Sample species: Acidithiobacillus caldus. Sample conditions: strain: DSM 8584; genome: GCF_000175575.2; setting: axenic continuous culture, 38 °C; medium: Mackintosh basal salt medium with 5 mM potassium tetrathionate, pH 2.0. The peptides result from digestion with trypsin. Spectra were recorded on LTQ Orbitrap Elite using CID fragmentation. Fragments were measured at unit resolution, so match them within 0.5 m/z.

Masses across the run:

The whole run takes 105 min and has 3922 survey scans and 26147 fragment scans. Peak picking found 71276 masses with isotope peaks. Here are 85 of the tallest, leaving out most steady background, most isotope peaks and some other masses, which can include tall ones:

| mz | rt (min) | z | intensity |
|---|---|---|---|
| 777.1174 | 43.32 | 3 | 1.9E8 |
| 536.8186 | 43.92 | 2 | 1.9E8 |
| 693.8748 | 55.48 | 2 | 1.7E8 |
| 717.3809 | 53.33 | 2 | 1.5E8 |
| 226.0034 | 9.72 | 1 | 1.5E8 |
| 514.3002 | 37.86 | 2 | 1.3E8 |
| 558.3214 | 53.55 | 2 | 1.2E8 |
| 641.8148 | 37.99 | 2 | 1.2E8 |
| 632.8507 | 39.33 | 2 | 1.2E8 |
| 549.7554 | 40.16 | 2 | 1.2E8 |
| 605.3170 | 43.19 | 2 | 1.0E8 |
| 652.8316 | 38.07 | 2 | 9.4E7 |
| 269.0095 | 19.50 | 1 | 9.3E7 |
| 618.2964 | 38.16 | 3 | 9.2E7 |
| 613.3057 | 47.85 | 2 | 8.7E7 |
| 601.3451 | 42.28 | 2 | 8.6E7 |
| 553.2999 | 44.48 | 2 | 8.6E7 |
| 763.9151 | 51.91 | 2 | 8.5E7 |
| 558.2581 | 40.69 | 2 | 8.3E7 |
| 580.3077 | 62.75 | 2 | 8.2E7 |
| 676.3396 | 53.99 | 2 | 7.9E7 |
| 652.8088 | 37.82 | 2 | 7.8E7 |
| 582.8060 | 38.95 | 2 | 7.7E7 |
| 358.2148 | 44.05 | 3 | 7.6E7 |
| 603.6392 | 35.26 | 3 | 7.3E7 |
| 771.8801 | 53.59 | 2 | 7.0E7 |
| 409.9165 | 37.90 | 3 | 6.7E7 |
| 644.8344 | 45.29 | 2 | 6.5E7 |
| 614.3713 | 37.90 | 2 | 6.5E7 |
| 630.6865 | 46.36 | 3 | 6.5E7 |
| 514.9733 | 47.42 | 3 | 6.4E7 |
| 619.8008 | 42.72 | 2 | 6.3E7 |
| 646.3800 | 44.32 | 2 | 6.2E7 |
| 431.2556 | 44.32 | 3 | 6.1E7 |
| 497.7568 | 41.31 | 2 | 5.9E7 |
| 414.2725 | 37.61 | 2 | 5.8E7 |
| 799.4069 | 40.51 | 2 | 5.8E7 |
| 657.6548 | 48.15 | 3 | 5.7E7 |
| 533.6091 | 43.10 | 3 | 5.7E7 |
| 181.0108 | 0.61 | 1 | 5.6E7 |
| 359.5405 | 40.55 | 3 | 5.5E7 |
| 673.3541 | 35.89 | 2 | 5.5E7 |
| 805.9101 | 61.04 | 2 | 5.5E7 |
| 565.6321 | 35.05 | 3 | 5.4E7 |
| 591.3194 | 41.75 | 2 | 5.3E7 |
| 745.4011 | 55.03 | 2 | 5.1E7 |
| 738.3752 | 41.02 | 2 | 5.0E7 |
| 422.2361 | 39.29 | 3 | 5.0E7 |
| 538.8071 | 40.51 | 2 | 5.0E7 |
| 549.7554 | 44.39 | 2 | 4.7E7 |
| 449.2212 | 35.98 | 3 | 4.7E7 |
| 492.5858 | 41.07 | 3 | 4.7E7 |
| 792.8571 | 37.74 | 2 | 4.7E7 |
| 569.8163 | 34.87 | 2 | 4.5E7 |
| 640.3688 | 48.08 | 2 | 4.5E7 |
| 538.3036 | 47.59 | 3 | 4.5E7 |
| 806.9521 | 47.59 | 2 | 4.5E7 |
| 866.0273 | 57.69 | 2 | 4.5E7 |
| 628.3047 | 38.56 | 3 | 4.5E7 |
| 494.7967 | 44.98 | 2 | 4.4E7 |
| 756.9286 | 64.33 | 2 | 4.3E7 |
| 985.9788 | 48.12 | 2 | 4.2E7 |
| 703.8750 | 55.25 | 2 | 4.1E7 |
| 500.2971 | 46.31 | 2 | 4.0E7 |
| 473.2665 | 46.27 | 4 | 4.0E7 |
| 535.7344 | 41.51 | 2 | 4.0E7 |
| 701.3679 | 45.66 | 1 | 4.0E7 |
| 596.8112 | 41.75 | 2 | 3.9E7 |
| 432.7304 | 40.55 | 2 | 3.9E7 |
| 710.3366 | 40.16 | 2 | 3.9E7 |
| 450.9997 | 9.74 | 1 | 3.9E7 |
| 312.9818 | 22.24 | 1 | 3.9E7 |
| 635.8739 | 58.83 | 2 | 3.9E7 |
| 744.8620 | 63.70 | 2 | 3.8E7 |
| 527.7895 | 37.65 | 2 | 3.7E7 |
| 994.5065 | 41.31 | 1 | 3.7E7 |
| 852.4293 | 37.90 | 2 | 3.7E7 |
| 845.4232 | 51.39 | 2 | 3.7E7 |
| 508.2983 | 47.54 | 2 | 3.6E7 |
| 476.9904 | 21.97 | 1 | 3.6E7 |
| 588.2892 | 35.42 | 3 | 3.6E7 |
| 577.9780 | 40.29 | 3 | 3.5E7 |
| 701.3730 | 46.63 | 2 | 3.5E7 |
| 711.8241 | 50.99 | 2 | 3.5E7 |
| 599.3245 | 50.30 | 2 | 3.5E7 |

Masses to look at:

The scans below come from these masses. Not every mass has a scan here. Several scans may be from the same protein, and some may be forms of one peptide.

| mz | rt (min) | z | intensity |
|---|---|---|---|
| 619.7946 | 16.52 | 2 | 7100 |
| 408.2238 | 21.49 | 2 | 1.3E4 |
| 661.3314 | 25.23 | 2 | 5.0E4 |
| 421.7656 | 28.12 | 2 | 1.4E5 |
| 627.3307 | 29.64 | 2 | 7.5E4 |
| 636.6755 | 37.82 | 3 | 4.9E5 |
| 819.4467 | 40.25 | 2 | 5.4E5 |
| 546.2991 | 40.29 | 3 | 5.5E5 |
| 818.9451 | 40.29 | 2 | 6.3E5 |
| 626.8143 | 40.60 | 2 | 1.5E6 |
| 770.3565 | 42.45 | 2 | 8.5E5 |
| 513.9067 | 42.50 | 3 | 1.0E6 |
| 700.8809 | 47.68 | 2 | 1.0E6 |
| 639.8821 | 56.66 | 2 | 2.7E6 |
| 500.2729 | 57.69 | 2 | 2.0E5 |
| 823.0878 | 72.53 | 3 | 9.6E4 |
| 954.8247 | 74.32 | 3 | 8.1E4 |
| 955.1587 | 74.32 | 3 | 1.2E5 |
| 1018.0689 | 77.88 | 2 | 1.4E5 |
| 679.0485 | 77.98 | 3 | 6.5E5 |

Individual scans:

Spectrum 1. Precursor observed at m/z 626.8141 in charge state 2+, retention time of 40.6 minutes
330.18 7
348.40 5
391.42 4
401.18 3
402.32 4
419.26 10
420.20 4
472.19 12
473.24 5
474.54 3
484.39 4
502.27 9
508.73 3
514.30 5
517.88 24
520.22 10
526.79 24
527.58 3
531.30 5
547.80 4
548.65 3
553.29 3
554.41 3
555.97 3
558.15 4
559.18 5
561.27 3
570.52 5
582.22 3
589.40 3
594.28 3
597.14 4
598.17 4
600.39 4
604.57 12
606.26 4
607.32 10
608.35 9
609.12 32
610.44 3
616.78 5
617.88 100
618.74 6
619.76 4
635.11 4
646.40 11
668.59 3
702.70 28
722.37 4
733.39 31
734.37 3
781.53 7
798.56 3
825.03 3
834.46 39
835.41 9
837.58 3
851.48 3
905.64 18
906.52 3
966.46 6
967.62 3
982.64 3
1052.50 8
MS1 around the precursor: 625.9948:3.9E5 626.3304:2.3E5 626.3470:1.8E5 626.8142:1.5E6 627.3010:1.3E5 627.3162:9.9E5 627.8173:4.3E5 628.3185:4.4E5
Candidates, best first: {"LSFATSDENLR": "very high"}
From: Aminotransferase (BAE27_15645, A0A1E7Z0V2)
Matched peaks:
prec-H2O 2+	617.88
y7	834.46
y6	733.39
y9-H2O 2+	517.88
y9 2+	526.79
y8	905.64
y5	646.40
b4	419.26
b6	607.32
b5	520.22
y7 M+1	835.41
b5-H2O	502.27
y9	1052.50
b3-H2O	330.18
y4-NH3	514.30
y4	531.30
y3	402.32
b7	722.37
y6 M+1	734.37
b4-H2O	401.18
y8 M+1	906.52
b8	851.48
b6-H2O	589.40

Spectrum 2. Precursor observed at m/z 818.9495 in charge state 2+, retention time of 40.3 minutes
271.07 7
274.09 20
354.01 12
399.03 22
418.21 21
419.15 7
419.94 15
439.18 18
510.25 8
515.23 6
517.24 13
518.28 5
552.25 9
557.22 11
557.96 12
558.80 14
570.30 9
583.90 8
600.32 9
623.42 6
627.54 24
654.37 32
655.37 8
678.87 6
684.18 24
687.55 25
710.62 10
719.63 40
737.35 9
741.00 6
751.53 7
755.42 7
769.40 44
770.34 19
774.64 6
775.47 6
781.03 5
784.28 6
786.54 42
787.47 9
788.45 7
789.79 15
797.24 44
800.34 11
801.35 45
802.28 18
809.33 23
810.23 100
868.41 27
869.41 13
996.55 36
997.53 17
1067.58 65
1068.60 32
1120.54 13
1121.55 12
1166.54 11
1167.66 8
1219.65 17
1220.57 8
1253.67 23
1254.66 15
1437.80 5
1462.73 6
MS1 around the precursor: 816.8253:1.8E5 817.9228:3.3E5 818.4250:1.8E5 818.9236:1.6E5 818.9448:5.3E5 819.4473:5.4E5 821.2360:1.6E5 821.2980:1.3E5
Candidates, best first: {"AQALSVAQVDHVGSVR": "very high"}
From: Channel protein TolC (BAE27_06095, A0A1E7YNE2)
Matched peaks:
prec-H2O 2+	810.23
y10	1067.58
y7 or b8	769.40
y14 2+	719.63
y9	996.55
y10 M+1	1068.60
y6	654.37
y8 or b9	868.41
y12 2+	627.54
y13 2+	684.18
y12	1253.67
y4	418.21
y2	274.09
y9 M+1	997.53
b12	1219.65
y12 M+1	1254.66
b11	1120.54
y5	517.24
y11	1166.54
y14-H2O 2+	710.62
b6-H2O	552.25
b6	570.30
y6 M+1	655.37
y11 M+1	1167.66
b12 M+1	1220.57
y11 2+	583.90
b3	271.07
y4 M+1	419.15
b15	1462.73
y15-H2O 2+	774.64
b7-H2O	623.42
y5 M+1	518.28
y14	1437.80

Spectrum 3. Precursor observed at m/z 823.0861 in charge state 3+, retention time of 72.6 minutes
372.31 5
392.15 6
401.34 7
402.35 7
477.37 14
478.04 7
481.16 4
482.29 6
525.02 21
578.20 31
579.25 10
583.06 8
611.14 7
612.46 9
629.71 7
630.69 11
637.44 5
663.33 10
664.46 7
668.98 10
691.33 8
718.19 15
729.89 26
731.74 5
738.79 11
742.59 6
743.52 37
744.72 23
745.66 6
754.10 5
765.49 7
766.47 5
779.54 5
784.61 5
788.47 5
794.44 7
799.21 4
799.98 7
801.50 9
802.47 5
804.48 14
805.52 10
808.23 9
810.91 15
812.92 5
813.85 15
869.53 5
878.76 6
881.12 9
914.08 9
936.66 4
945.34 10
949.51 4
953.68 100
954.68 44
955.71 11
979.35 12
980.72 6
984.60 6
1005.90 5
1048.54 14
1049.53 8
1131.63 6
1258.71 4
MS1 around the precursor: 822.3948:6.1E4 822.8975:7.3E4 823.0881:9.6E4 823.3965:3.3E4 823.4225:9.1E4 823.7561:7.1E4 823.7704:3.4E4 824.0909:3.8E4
Candidates, best first: {"DIDLLAPDREVVFDYDPAYLK": "very high"}
From: ADP/GDP-polyphosphate phosphotransferase (BAE27_00435, A0A1E7YX97)
Matched peaks:
y12 2+	729.89
y4-NH3	477.37
b12 2+	668.98
y15 2+	914.08
y13 2+	808.23
b14 2+	799.98
y8	984.60
b13 2+	742.59
y9	1131.63
y7	869.53
y16 2+	949.51

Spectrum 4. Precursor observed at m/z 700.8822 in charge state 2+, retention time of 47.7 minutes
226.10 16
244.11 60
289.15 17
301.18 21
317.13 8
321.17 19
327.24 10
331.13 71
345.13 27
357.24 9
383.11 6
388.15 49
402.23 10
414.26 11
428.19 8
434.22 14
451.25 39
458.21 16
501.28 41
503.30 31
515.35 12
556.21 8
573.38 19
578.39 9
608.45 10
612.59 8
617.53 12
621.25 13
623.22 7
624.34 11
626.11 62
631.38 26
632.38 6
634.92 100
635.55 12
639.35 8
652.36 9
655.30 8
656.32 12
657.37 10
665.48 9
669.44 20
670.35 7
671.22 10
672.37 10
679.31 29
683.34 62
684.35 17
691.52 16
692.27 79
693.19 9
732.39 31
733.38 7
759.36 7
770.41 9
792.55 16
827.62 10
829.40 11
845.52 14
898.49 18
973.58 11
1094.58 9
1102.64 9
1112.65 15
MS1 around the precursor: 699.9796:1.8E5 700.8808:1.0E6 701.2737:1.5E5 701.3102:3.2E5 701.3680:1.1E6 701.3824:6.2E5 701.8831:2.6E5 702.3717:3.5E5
Candidates, best first: {"GQLEQLTQTLRN": "very high"}
From: ATP synthase subunit delta (atpH, A0A1E7YIW6)
Matched peaks:
b11 2+	634.92
prec-H2O 2+	692.27
y6	732.39
y4	503.30
y5	631.38
b6	669.44
b8	898.49
y2	289.15
b10	1112.65
y7	845.52
y8	973.58
y3	402.23
y10 2+	608.45
y11 2+	672.37
b7	770.41
b10-H2O	1094.58
b6-NH3	652.36
y9	1102.64
b4	428.19
b5	556.21
b6 M+1	670.35
y6 M+1	733.38
y5 M+1	632.38

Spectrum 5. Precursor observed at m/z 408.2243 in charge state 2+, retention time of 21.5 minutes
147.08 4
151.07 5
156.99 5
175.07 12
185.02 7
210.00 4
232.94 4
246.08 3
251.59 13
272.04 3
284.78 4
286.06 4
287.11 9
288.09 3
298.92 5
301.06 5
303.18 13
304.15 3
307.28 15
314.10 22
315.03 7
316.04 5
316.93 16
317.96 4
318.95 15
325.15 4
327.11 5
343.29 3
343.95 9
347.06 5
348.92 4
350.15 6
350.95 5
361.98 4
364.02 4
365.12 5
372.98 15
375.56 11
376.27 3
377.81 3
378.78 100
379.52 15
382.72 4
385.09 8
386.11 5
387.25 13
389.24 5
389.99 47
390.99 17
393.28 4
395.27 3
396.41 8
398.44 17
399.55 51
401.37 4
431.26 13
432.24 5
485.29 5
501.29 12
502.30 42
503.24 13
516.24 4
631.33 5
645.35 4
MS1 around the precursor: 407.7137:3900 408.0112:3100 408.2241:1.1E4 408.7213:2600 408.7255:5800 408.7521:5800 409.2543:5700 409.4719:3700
Candidates, best first: no peptide assigned

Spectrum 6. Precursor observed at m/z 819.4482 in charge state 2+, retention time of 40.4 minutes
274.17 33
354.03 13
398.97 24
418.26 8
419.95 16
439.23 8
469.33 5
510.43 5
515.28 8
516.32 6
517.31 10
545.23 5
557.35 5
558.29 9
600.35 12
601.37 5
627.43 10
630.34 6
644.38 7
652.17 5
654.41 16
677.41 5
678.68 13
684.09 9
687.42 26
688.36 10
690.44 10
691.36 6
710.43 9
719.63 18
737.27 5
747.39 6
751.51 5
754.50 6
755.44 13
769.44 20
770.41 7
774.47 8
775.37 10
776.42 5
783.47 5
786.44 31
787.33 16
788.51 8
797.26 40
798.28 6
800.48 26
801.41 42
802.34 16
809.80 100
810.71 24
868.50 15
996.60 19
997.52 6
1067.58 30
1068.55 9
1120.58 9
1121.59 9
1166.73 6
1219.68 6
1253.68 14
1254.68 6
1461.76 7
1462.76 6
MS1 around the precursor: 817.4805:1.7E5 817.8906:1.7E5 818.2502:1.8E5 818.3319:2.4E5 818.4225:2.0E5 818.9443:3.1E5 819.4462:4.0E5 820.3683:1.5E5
Candidates, best first: {"AQALSVAQVDHVGSVR picked at isotope +1": "very high"}
From: Channel protein TolC (BAE27_06095, A0A1E7YNE2)
Matched peaks:
prec-H2O 2+	809.80
y2	274.17
y10	1067.58
y7 or b8	769.44
y9	996.60
y14 2+	719.63
y6	654.41
y8 or b9	868.50
y12	1253.68
y5	517.31
y12 2+	627.43
b11	1120.58
y10 M+1	1068.55
y14-H2O 2+	710.43
y13 2+	684.09
b11 M+1	1121.59
y4	418.26
y15-H2O 2+	774.47
y9 M+1	997.52
y12 M+1	1254.68
y11	1166.73
b15	1462.76
b12	1219.68
y15 2+	783.47

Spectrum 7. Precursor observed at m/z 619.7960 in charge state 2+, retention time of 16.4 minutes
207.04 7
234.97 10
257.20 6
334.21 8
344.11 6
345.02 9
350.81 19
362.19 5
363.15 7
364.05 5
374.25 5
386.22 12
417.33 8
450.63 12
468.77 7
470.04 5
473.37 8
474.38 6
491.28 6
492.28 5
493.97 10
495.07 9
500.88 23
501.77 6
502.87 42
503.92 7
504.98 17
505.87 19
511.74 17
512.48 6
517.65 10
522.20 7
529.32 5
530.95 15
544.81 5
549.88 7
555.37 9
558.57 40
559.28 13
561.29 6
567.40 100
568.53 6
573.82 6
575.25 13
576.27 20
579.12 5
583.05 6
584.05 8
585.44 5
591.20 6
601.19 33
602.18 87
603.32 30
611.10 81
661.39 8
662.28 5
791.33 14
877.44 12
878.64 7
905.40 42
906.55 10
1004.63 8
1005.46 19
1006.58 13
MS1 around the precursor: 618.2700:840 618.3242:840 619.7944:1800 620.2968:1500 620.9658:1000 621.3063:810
Candidates, best first: {"AYVNGRSEQQS": "very high"}
From: Integration host factor subunit alpha (ihfA, A0A1E7YR93)
Matched peaks:
b10 2+	567.40
prec-H2O 2+	611.10
y9 2+	502.87
y8	905.40
b9	1005.46
y7	791.33
y10-H2O 2+	575.25
b9 M+1	1006.58
b8	877.44
b2	234.97
y8 M+1	906.55
b6	661.39
b3	334.21
a2	207.04
y5-NH3	561.29
y4	491.28
y3-H2O	344.11
y3	362.19

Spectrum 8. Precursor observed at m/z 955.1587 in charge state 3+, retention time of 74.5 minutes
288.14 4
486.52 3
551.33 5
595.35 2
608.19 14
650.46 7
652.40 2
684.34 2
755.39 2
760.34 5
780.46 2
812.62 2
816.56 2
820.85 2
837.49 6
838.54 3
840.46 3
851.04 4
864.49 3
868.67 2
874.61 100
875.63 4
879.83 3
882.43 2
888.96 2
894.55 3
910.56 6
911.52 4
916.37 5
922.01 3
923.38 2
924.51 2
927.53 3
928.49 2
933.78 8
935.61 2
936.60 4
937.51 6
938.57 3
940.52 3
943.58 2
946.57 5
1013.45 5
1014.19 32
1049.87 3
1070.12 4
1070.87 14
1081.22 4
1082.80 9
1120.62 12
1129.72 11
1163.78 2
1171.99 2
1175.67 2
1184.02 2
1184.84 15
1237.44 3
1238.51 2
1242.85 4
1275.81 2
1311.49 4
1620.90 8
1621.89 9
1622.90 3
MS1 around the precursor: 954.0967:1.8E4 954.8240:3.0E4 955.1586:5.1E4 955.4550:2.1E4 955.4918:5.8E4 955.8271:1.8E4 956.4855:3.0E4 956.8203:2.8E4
Candidates, best first: {"ELPGVEVLPSDGTFYSFPGFHQ(deam)VIAR": "low", "ELPGVEVLPSDGTFYSFPGFHQVIAR picked at isotope +1": "very low"}
Either deamidation, or the instrument picked a heavier isotope.
From: Aminotransferase (BAE27_15645, A0A1E7Z0V2), if the peptide is right
Matched peaks (first sequence):
y24 3+	874.61
y18 2+	1014.19
y21 2+	1184.84
y19 2+ or b20 2+	1070.87
y8-H2O	910.56
b8	837.49
y16 2+	922.01
y15 2+	864.49
b8 M+1	838.54

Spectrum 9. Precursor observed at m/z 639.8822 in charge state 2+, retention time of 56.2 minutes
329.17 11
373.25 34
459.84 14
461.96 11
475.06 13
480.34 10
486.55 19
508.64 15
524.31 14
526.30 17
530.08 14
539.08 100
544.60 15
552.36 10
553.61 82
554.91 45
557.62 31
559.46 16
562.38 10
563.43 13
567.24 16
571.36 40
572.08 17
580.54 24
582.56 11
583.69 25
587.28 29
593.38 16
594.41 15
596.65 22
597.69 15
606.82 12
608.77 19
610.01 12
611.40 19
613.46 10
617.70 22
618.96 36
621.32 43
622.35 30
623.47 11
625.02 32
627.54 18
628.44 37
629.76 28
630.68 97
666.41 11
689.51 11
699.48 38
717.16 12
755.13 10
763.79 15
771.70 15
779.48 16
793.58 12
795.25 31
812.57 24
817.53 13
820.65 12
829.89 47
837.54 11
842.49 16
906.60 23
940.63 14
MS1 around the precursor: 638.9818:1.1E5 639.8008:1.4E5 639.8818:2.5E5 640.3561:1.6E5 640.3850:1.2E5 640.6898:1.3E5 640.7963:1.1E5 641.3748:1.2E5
Candidates, best first: {"IGPAQLAAAITPR": "very high"}
From: Aminotransferase (BAE27_15645, A0A1E7Z0V2)
Matched peaks:
prec-H2O 2+	630.68
y11 2+	554.91
y7	699.48
y6	628.44
y3	373.25
y8	812.57
b10	906.60
y6-NH3	611.40
y9	940.63
b6-NH3	563.43
b9	793.58
b6-H2O	562.38

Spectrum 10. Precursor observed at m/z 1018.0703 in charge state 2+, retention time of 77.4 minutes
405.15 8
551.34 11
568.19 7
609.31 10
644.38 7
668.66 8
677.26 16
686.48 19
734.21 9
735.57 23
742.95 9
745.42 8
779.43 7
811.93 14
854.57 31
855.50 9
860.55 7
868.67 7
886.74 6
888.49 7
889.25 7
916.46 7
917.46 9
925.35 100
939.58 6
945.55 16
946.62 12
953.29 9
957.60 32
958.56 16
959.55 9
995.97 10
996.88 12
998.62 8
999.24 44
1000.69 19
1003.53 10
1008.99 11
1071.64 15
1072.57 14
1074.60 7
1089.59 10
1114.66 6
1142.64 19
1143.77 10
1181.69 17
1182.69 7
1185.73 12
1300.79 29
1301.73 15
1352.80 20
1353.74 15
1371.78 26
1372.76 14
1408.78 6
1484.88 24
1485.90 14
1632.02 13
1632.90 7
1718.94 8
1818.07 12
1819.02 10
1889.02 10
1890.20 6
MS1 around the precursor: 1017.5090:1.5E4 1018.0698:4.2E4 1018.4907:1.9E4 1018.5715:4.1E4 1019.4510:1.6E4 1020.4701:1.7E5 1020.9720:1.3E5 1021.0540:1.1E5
Candidates, best first: {"ADLITIARPYADAIFSVAK": "very high"}
From: ATP synthase subunit delta (atpH, A0A1E7YIW6)
Matched peaks:
y17 2+	925.35
b8	854.57
b12	1300.79
b13	1371.78
b14	1484.88
y7	735.57
b13 2+	686.48
y11	1181.69
b12 M+1	1301.73
b13 M+1	1372.76
y15 2+	811.93
b14 M+1	1485.90
b15	1632.02
b17	1818.07
b11	1185.73
y5	551.34
prec-H2O 2+	1008.99
b17 M+1	1819.02
b6-H2O	609.31
b18	1889.02
b14 2+	742.95
b8 M+1	855.50
b16	1718.94
y16 2+	868.67
b15 M+1	1632.90
y11 M+1	1182.69
y13	1408.78
b10	1114.66
b18 M+1	1890.20

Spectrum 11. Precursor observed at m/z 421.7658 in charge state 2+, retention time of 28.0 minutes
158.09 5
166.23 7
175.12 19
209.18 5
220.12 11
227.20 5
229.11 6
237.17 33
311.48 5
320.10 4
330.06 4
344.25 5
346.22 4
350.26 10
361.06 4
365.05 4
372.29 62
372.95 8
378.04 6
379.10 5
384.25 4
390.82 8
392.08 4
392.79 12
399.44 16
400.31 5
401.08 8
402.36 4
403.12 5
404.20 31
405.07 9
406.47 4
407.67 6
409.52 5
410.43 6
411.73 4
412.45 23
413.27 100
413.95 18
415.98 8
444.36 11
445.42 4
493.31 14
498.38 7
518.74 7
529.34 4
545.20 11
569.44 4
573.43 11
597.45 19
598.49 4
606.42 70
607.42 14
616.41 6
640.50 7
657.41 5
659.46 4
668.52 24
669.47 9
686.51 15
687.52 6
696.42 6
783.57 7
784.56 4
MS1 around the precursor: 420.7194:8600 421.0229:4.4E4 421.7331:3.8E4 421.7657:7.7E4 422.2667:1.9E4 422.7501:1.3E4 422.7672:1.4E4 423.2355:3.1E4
Candidates, best first: {"RIEVVAR": "high"}
From: ATP synthase subunit delta (atpH, A0A1E7YIW6)
Matched peaks:
b6	668.52
y1	175.12
b5	597.45
b3	399.44
y6	686.51
y4	444.36
y5	573.43
b4	498.38
a6	640.50
y6 M+1	687.52
b3 M+1	400.31
a5	569.44
b5 M+1	598.49
y4 M+1	445.42

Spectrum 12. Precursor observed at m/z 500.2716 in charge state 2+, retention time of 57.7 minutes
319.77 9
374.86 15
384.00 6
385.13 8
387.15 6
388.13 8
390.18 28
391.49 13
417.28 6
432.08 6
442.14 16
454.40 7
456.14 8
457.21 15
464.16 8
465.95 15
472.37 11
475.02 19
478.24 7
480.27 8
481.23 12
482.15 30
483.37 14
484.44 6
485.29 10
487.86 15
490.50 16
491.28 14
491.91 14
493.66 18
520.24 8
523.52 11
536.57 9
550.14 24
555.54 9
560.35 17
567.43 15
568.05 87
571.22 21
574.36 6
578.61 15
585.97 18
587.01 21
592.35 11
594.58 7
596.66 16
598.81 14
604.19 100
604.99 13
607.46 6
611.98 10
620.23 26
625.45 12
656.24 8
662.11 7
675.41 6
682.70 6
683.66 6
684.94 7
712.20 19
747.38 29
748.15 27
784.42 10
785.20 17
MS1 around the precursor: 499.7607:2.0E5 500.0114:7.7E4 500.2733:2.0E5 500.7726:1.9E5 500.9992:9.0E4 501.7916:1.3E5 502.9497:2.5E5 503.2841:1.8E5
Candidates, best first: unassigned

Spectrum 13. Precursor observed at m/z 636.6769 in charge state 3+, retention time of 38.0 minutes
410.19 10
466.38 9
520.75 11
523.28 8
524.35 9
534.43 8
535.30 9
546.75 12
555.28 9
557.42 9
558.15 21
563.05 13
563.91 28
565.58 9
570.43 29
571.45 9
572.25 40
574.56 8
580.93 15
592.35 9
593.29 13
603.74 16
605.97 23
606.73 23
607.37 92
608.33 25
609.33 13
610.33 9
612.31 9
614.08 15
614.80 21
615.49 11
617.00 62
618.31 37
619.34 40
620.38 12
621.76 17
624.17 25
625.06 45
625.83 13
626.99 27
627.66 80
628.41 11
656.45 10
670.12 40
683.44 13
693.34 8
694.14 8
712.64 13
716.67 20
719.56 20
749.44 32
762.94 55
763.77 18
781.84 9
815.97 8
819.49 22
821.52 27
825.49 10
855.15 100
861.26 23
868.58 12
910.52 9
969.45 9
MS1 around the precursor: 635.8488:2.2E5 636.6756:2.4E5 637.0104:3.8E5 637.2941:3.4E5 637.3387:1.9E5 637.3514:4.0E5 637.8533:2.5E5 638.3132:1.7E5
Relative to scan 2, the neutral mass is about 271.12 Da heavier. Moved by the same mass, divided by the ion's charge: that scan's y11 2+ to 719.56 (y13 2+ here), y12 2+ to 762.94 (y14 2+ here), y13 2+ to 819.49 (y15 2+ here), y14 2+ to 855.15 (y16 2+ here).
Candidates, best first: {"AQALSVAQVDHVGSVRDR": "high"}
From: Channel protein TolC (BAE27_06095, A0A1E7YNE2)
Matched peaks:
y16 2+	855.15
y14 2+	762.94
y12 2+	670.12
y15 2+	819.49
y13 2+	719.56
b9	868.58
y9 2+	520.75
b16-H2O 3+	534.43

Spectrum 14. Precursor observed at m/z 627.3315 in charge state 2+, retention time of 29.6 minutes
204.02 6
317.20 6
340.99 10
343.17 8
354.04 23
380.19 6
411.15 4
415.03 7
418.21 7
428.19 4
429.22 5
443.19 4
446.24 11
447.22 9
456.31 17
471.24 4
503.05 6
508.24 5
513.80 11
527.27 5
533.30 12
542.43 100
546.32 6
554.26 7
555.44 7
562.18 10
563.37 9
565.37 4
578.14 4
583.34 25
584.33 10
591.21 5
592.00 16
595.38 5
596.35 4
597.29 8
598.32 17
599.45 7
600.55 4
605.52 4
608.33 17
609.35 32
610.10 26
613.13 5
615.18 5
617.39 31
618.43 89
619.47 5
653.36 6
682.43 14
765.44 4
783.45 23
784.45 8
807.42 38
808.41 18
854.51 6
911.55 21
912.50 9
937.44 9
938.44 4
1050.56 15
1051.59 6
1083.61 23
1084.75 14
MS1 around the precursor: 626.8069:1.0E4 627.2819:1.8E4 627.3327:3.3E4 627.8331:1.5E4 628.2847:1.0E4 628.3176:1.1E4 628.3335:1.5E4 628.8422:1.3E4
Candidates, best first: {"AVGDGATVHEIGK": "very high"}
From: Partition protein (BAE27_15170, A0A1E7YIQ7)
Matched peaks:
y11 2+	542.43
prec-H2O 2+	618.43
y5	583.34
y11	1083.61
y7	783.45
y9	911.55
y9 2+	456.31
y12 2+	592.00
b11	1050.56
y6	682.43
y11 M+1	1084.75
y11-H2O 2+	533.30
y4	446.24
y10 2+	513.80
y5 M+1	584.33
b10	937.44
y9 M+1	912.50
b4	343.17
y7 M+1	784.45
b7-H2O	554.26
y8	854.51
b8-H2O	653.36
b11 M+1	1051.59
y2	204.02
y3	317.20
y4-NH3	429.22
y5-H2O	565.37
b6	471.24
y7-H2O	765.44
b10 M+1	938.44

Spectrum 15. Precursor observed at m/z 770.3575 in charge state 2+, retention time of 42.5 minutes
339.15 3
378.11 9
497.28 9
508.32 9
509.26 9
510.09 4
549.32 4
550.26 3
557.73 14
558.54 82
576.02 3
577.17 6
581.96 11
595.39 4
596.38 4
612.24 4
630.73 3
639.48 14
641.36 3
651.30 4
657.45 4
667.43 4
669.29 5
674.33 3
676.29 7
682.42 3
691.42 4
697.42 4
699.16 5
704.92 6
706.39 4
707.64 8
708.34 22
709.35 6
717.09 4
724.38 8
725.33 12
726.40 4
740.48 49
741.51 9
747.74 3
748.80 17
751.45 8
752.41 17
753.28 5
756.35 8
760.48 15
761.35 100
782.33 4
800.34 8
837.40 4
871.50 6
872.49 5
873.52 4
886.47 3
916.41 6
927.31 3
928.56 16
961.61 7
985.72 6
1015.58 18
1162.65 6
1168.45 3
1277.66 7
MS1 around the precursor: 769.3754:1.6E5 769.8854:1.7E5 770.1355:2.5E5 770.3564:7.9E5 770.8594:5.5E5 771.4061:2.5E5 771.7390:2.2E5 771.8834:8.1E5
Candidates, best first: {"MMDFSGMPAAEKPK": "very high"}
From: Elongation factor-1 alpha (BAE27_12825, A0A1E7YJZ2)
Matched peaks:
prec-H2O 2+	761.35
y7	740.48
y10	1015.58
y9	928.56
y12 2+	639.48
y11 2+	581.96
y7 M+1	741.51
b3	378.11
y10 2+	508.32
a4	497.28
b7	800.34
y12	1277.66
y8	871.50
y11	1162.65
y13 2+	704.92
b6	669.29
b6-H2O	651.30
b7-H2O	782.33
b5	612.24
b11	1168.45
a6	641.36

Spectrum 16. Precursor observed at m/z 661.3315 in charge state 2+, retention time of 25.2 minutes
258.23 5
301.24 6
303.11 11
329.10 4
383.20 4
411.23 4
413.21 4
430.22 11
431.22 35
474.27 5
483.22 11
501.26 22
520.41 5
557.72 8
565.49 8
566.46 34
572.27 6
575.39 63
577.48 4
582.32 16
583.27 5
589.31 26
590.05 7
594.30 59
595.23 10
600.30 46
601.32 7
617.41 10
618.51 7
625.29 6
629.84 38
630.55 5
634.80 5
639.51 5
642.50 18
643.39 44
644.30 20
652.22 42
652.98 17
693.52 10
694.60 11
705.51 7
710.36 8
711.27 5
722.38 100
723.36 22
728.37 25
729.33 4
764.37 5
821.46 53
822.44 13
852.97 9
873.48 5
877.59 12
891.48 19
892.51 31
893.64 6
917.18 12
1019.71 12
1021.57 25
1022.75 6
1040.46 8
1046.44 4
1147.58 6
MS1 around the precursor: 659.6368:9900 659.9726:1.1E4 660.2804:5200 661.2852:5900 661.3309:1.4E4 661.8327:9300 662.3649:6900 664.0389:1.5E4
Candidates, best first: {"TAQEAVQYQQR": "very high"}
From: Channel protein TolC (BAE27_06095, A0A1E7YNE2)
Matched peaks:
y5	722.38
y9 2+	575.39
y4	594.30
y6	821.46
b6	600.30
prec-H2O 2+	652.22
y3	431.22
y9-H2O 2+	566.46
y7	892.51
b7	728.37
y8	1021.57
b5	501.26
y5 M+1	723.36
b8	891.48
b6-H2O	582.32
y6 M+1	822.44
y2	303.11
b4	430.22
b5-H2O	483.22
y4 M+1	595.23
b7-H2O	710.36
b6 M+1	601.32
b10	1147.58
b3	301.24
y8 M+1	1022.75
y7 M+1	893.64
b8-H2O	873.48
y6 2+	411.23
b7 M+1	729.33

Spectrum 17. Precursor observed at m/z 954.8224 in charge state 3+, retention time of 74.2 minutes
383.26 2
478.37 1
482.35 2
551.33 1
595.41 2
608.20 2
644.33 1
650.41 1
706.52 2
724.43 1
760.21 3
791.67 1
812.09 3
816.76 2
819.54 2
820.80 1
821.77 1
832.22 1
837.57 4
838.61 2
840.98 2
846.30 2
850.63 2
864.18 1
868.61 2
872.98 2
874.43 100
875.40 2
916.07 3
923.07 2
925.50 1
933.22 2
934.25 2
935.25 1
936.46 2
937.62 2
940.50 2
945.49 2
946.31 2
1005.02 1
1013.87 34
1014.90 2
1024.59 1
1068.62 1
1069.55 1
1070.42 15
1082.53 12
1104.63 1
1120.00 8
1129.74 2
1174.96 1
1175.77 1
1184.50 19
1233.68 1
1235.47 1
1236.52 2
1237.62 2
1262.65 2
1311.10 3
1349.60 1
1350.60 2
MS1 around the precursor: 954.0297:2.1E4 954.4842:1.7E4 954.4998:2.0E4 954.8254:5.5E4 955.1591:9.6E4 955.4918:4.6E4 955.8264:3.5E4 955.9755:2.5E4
Candidates, best first: {"ELPGVEVLPSDGTFYSFPGFHQVIAR": "high"}
From: Aminotransferase (BAE27_15645, A0A1E7Z0V2)
Matched peaks:
y24 3+	874.43
y18 2+	1013.87
y21 2+	1184.50
y19 2+ or b20 2+	1070.42
y20 2+	1120.00
b8	837.57
y24 2+	1311.10
b8 M+1	838.61

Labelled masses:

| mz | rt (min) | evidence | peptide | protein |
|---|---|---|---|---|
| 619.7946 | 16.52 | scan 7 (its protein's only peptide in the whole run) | AYVNGRSEQQS | ihfA (rests on one peptide) |
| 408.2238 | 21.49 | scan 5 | unassigned | - |
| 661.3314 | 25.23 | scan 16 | TAQEAVQYQQR | Channel protein TolC (A0A1E7YNE2) |
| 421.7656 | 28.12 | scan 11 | RIEVVAR | atpH |
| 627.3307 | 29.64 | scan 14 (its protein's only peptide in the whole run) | AVGDGATVHEIGK | Partition protein (A0A1E7YIQ7) (rests on one peptide) |
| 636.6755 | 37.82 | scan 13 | AQALSVAQVDHVGSVRDR | Channel protein TolC (A0A1E7YNE2) |
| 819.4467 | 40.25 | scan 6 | AQALSVAQVDHVGSVR picked at isotope +1 | Channel protein TolC (A0A1E7YNE2) |
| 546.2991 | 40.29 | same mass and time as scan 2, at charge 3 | AQALSVAQVDHVGSVR | Channel protein TolC (A0A1E7YNE2) |
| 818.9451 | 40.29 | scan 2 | AQALSVAQVDHVGSVR | Channel protein TolC (A0A1E7YNE2) |
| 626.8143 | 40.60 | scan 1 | LSFATSDENLR | Aminotransferase (A0A1E7Z0V2) |
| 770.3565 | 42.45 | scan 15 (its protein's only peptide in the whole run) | MMDFSGMPAAEKPK | Elongation factor-1 alpha (A0A1E7YJZ2) (rests on one peptide) |
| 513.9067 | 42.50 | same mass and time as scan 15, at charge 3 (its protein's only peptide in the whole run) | MMDFSGMPAAEKPK | Elongation factor-1 alpha (A0A1E7YJZ2) (rests on one peptide) |
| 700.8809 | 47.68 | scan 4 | GQLEQLTQTLRN | atpH |
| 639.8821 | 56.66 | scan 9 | IGPAQLAAAITPR | Aminotransferase (A0A1E7Z0V2) |
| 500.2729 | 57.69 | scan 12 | unassigned | - |
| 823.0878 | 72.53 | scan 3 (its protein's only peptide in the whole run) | DIDLLAPDREVVFDYDPAYLK | ADP/GDP-polyphosphate phosphotransferase (A0A1E7YX97) (rests on one peptide) |
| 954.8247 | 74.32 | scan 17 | ELPGVEVLPSDGTFYSFPGFHQVIAR | Aminotransferase (A0A1E7Z0V2) |
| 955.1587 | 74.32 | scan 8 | ELPGVEVLPSDGTFYSFPGFHQ(deam)VIAR (only a guess) | Aminotransferase (A0A1E7Z0V2), if the peptide is right |
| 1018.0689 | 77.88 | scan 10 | ADLITIARPYADAIFSVAK | atpH |
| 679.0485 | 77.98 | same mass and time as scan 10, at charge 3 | ADLITIARPYADAIFSVAK | atpH |

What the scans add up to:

- Scans 1, 9 and 17: 3 peptides of Aminotransferase (BAE27_15645, A0A1E7Z0V2). These scans cover residues 153-165, 312-337 and 371-381 of its 393 residues. Scan 8 may belong here too.
- Scans 2, 6, 13 and 16: 3 peptides of Channel protein TolC (BAE27_06095, A0A1E7YNE2). These scans cover residues 102-112 and 163-180 of its 280 residues.
- Scans 4, 10 and 11: 3 peptides of ATP synthase subunit delta (atpH, A0A1E7YIW6). These scans cover residues 2-20, 107-113 and 168-179 of its 179 residues.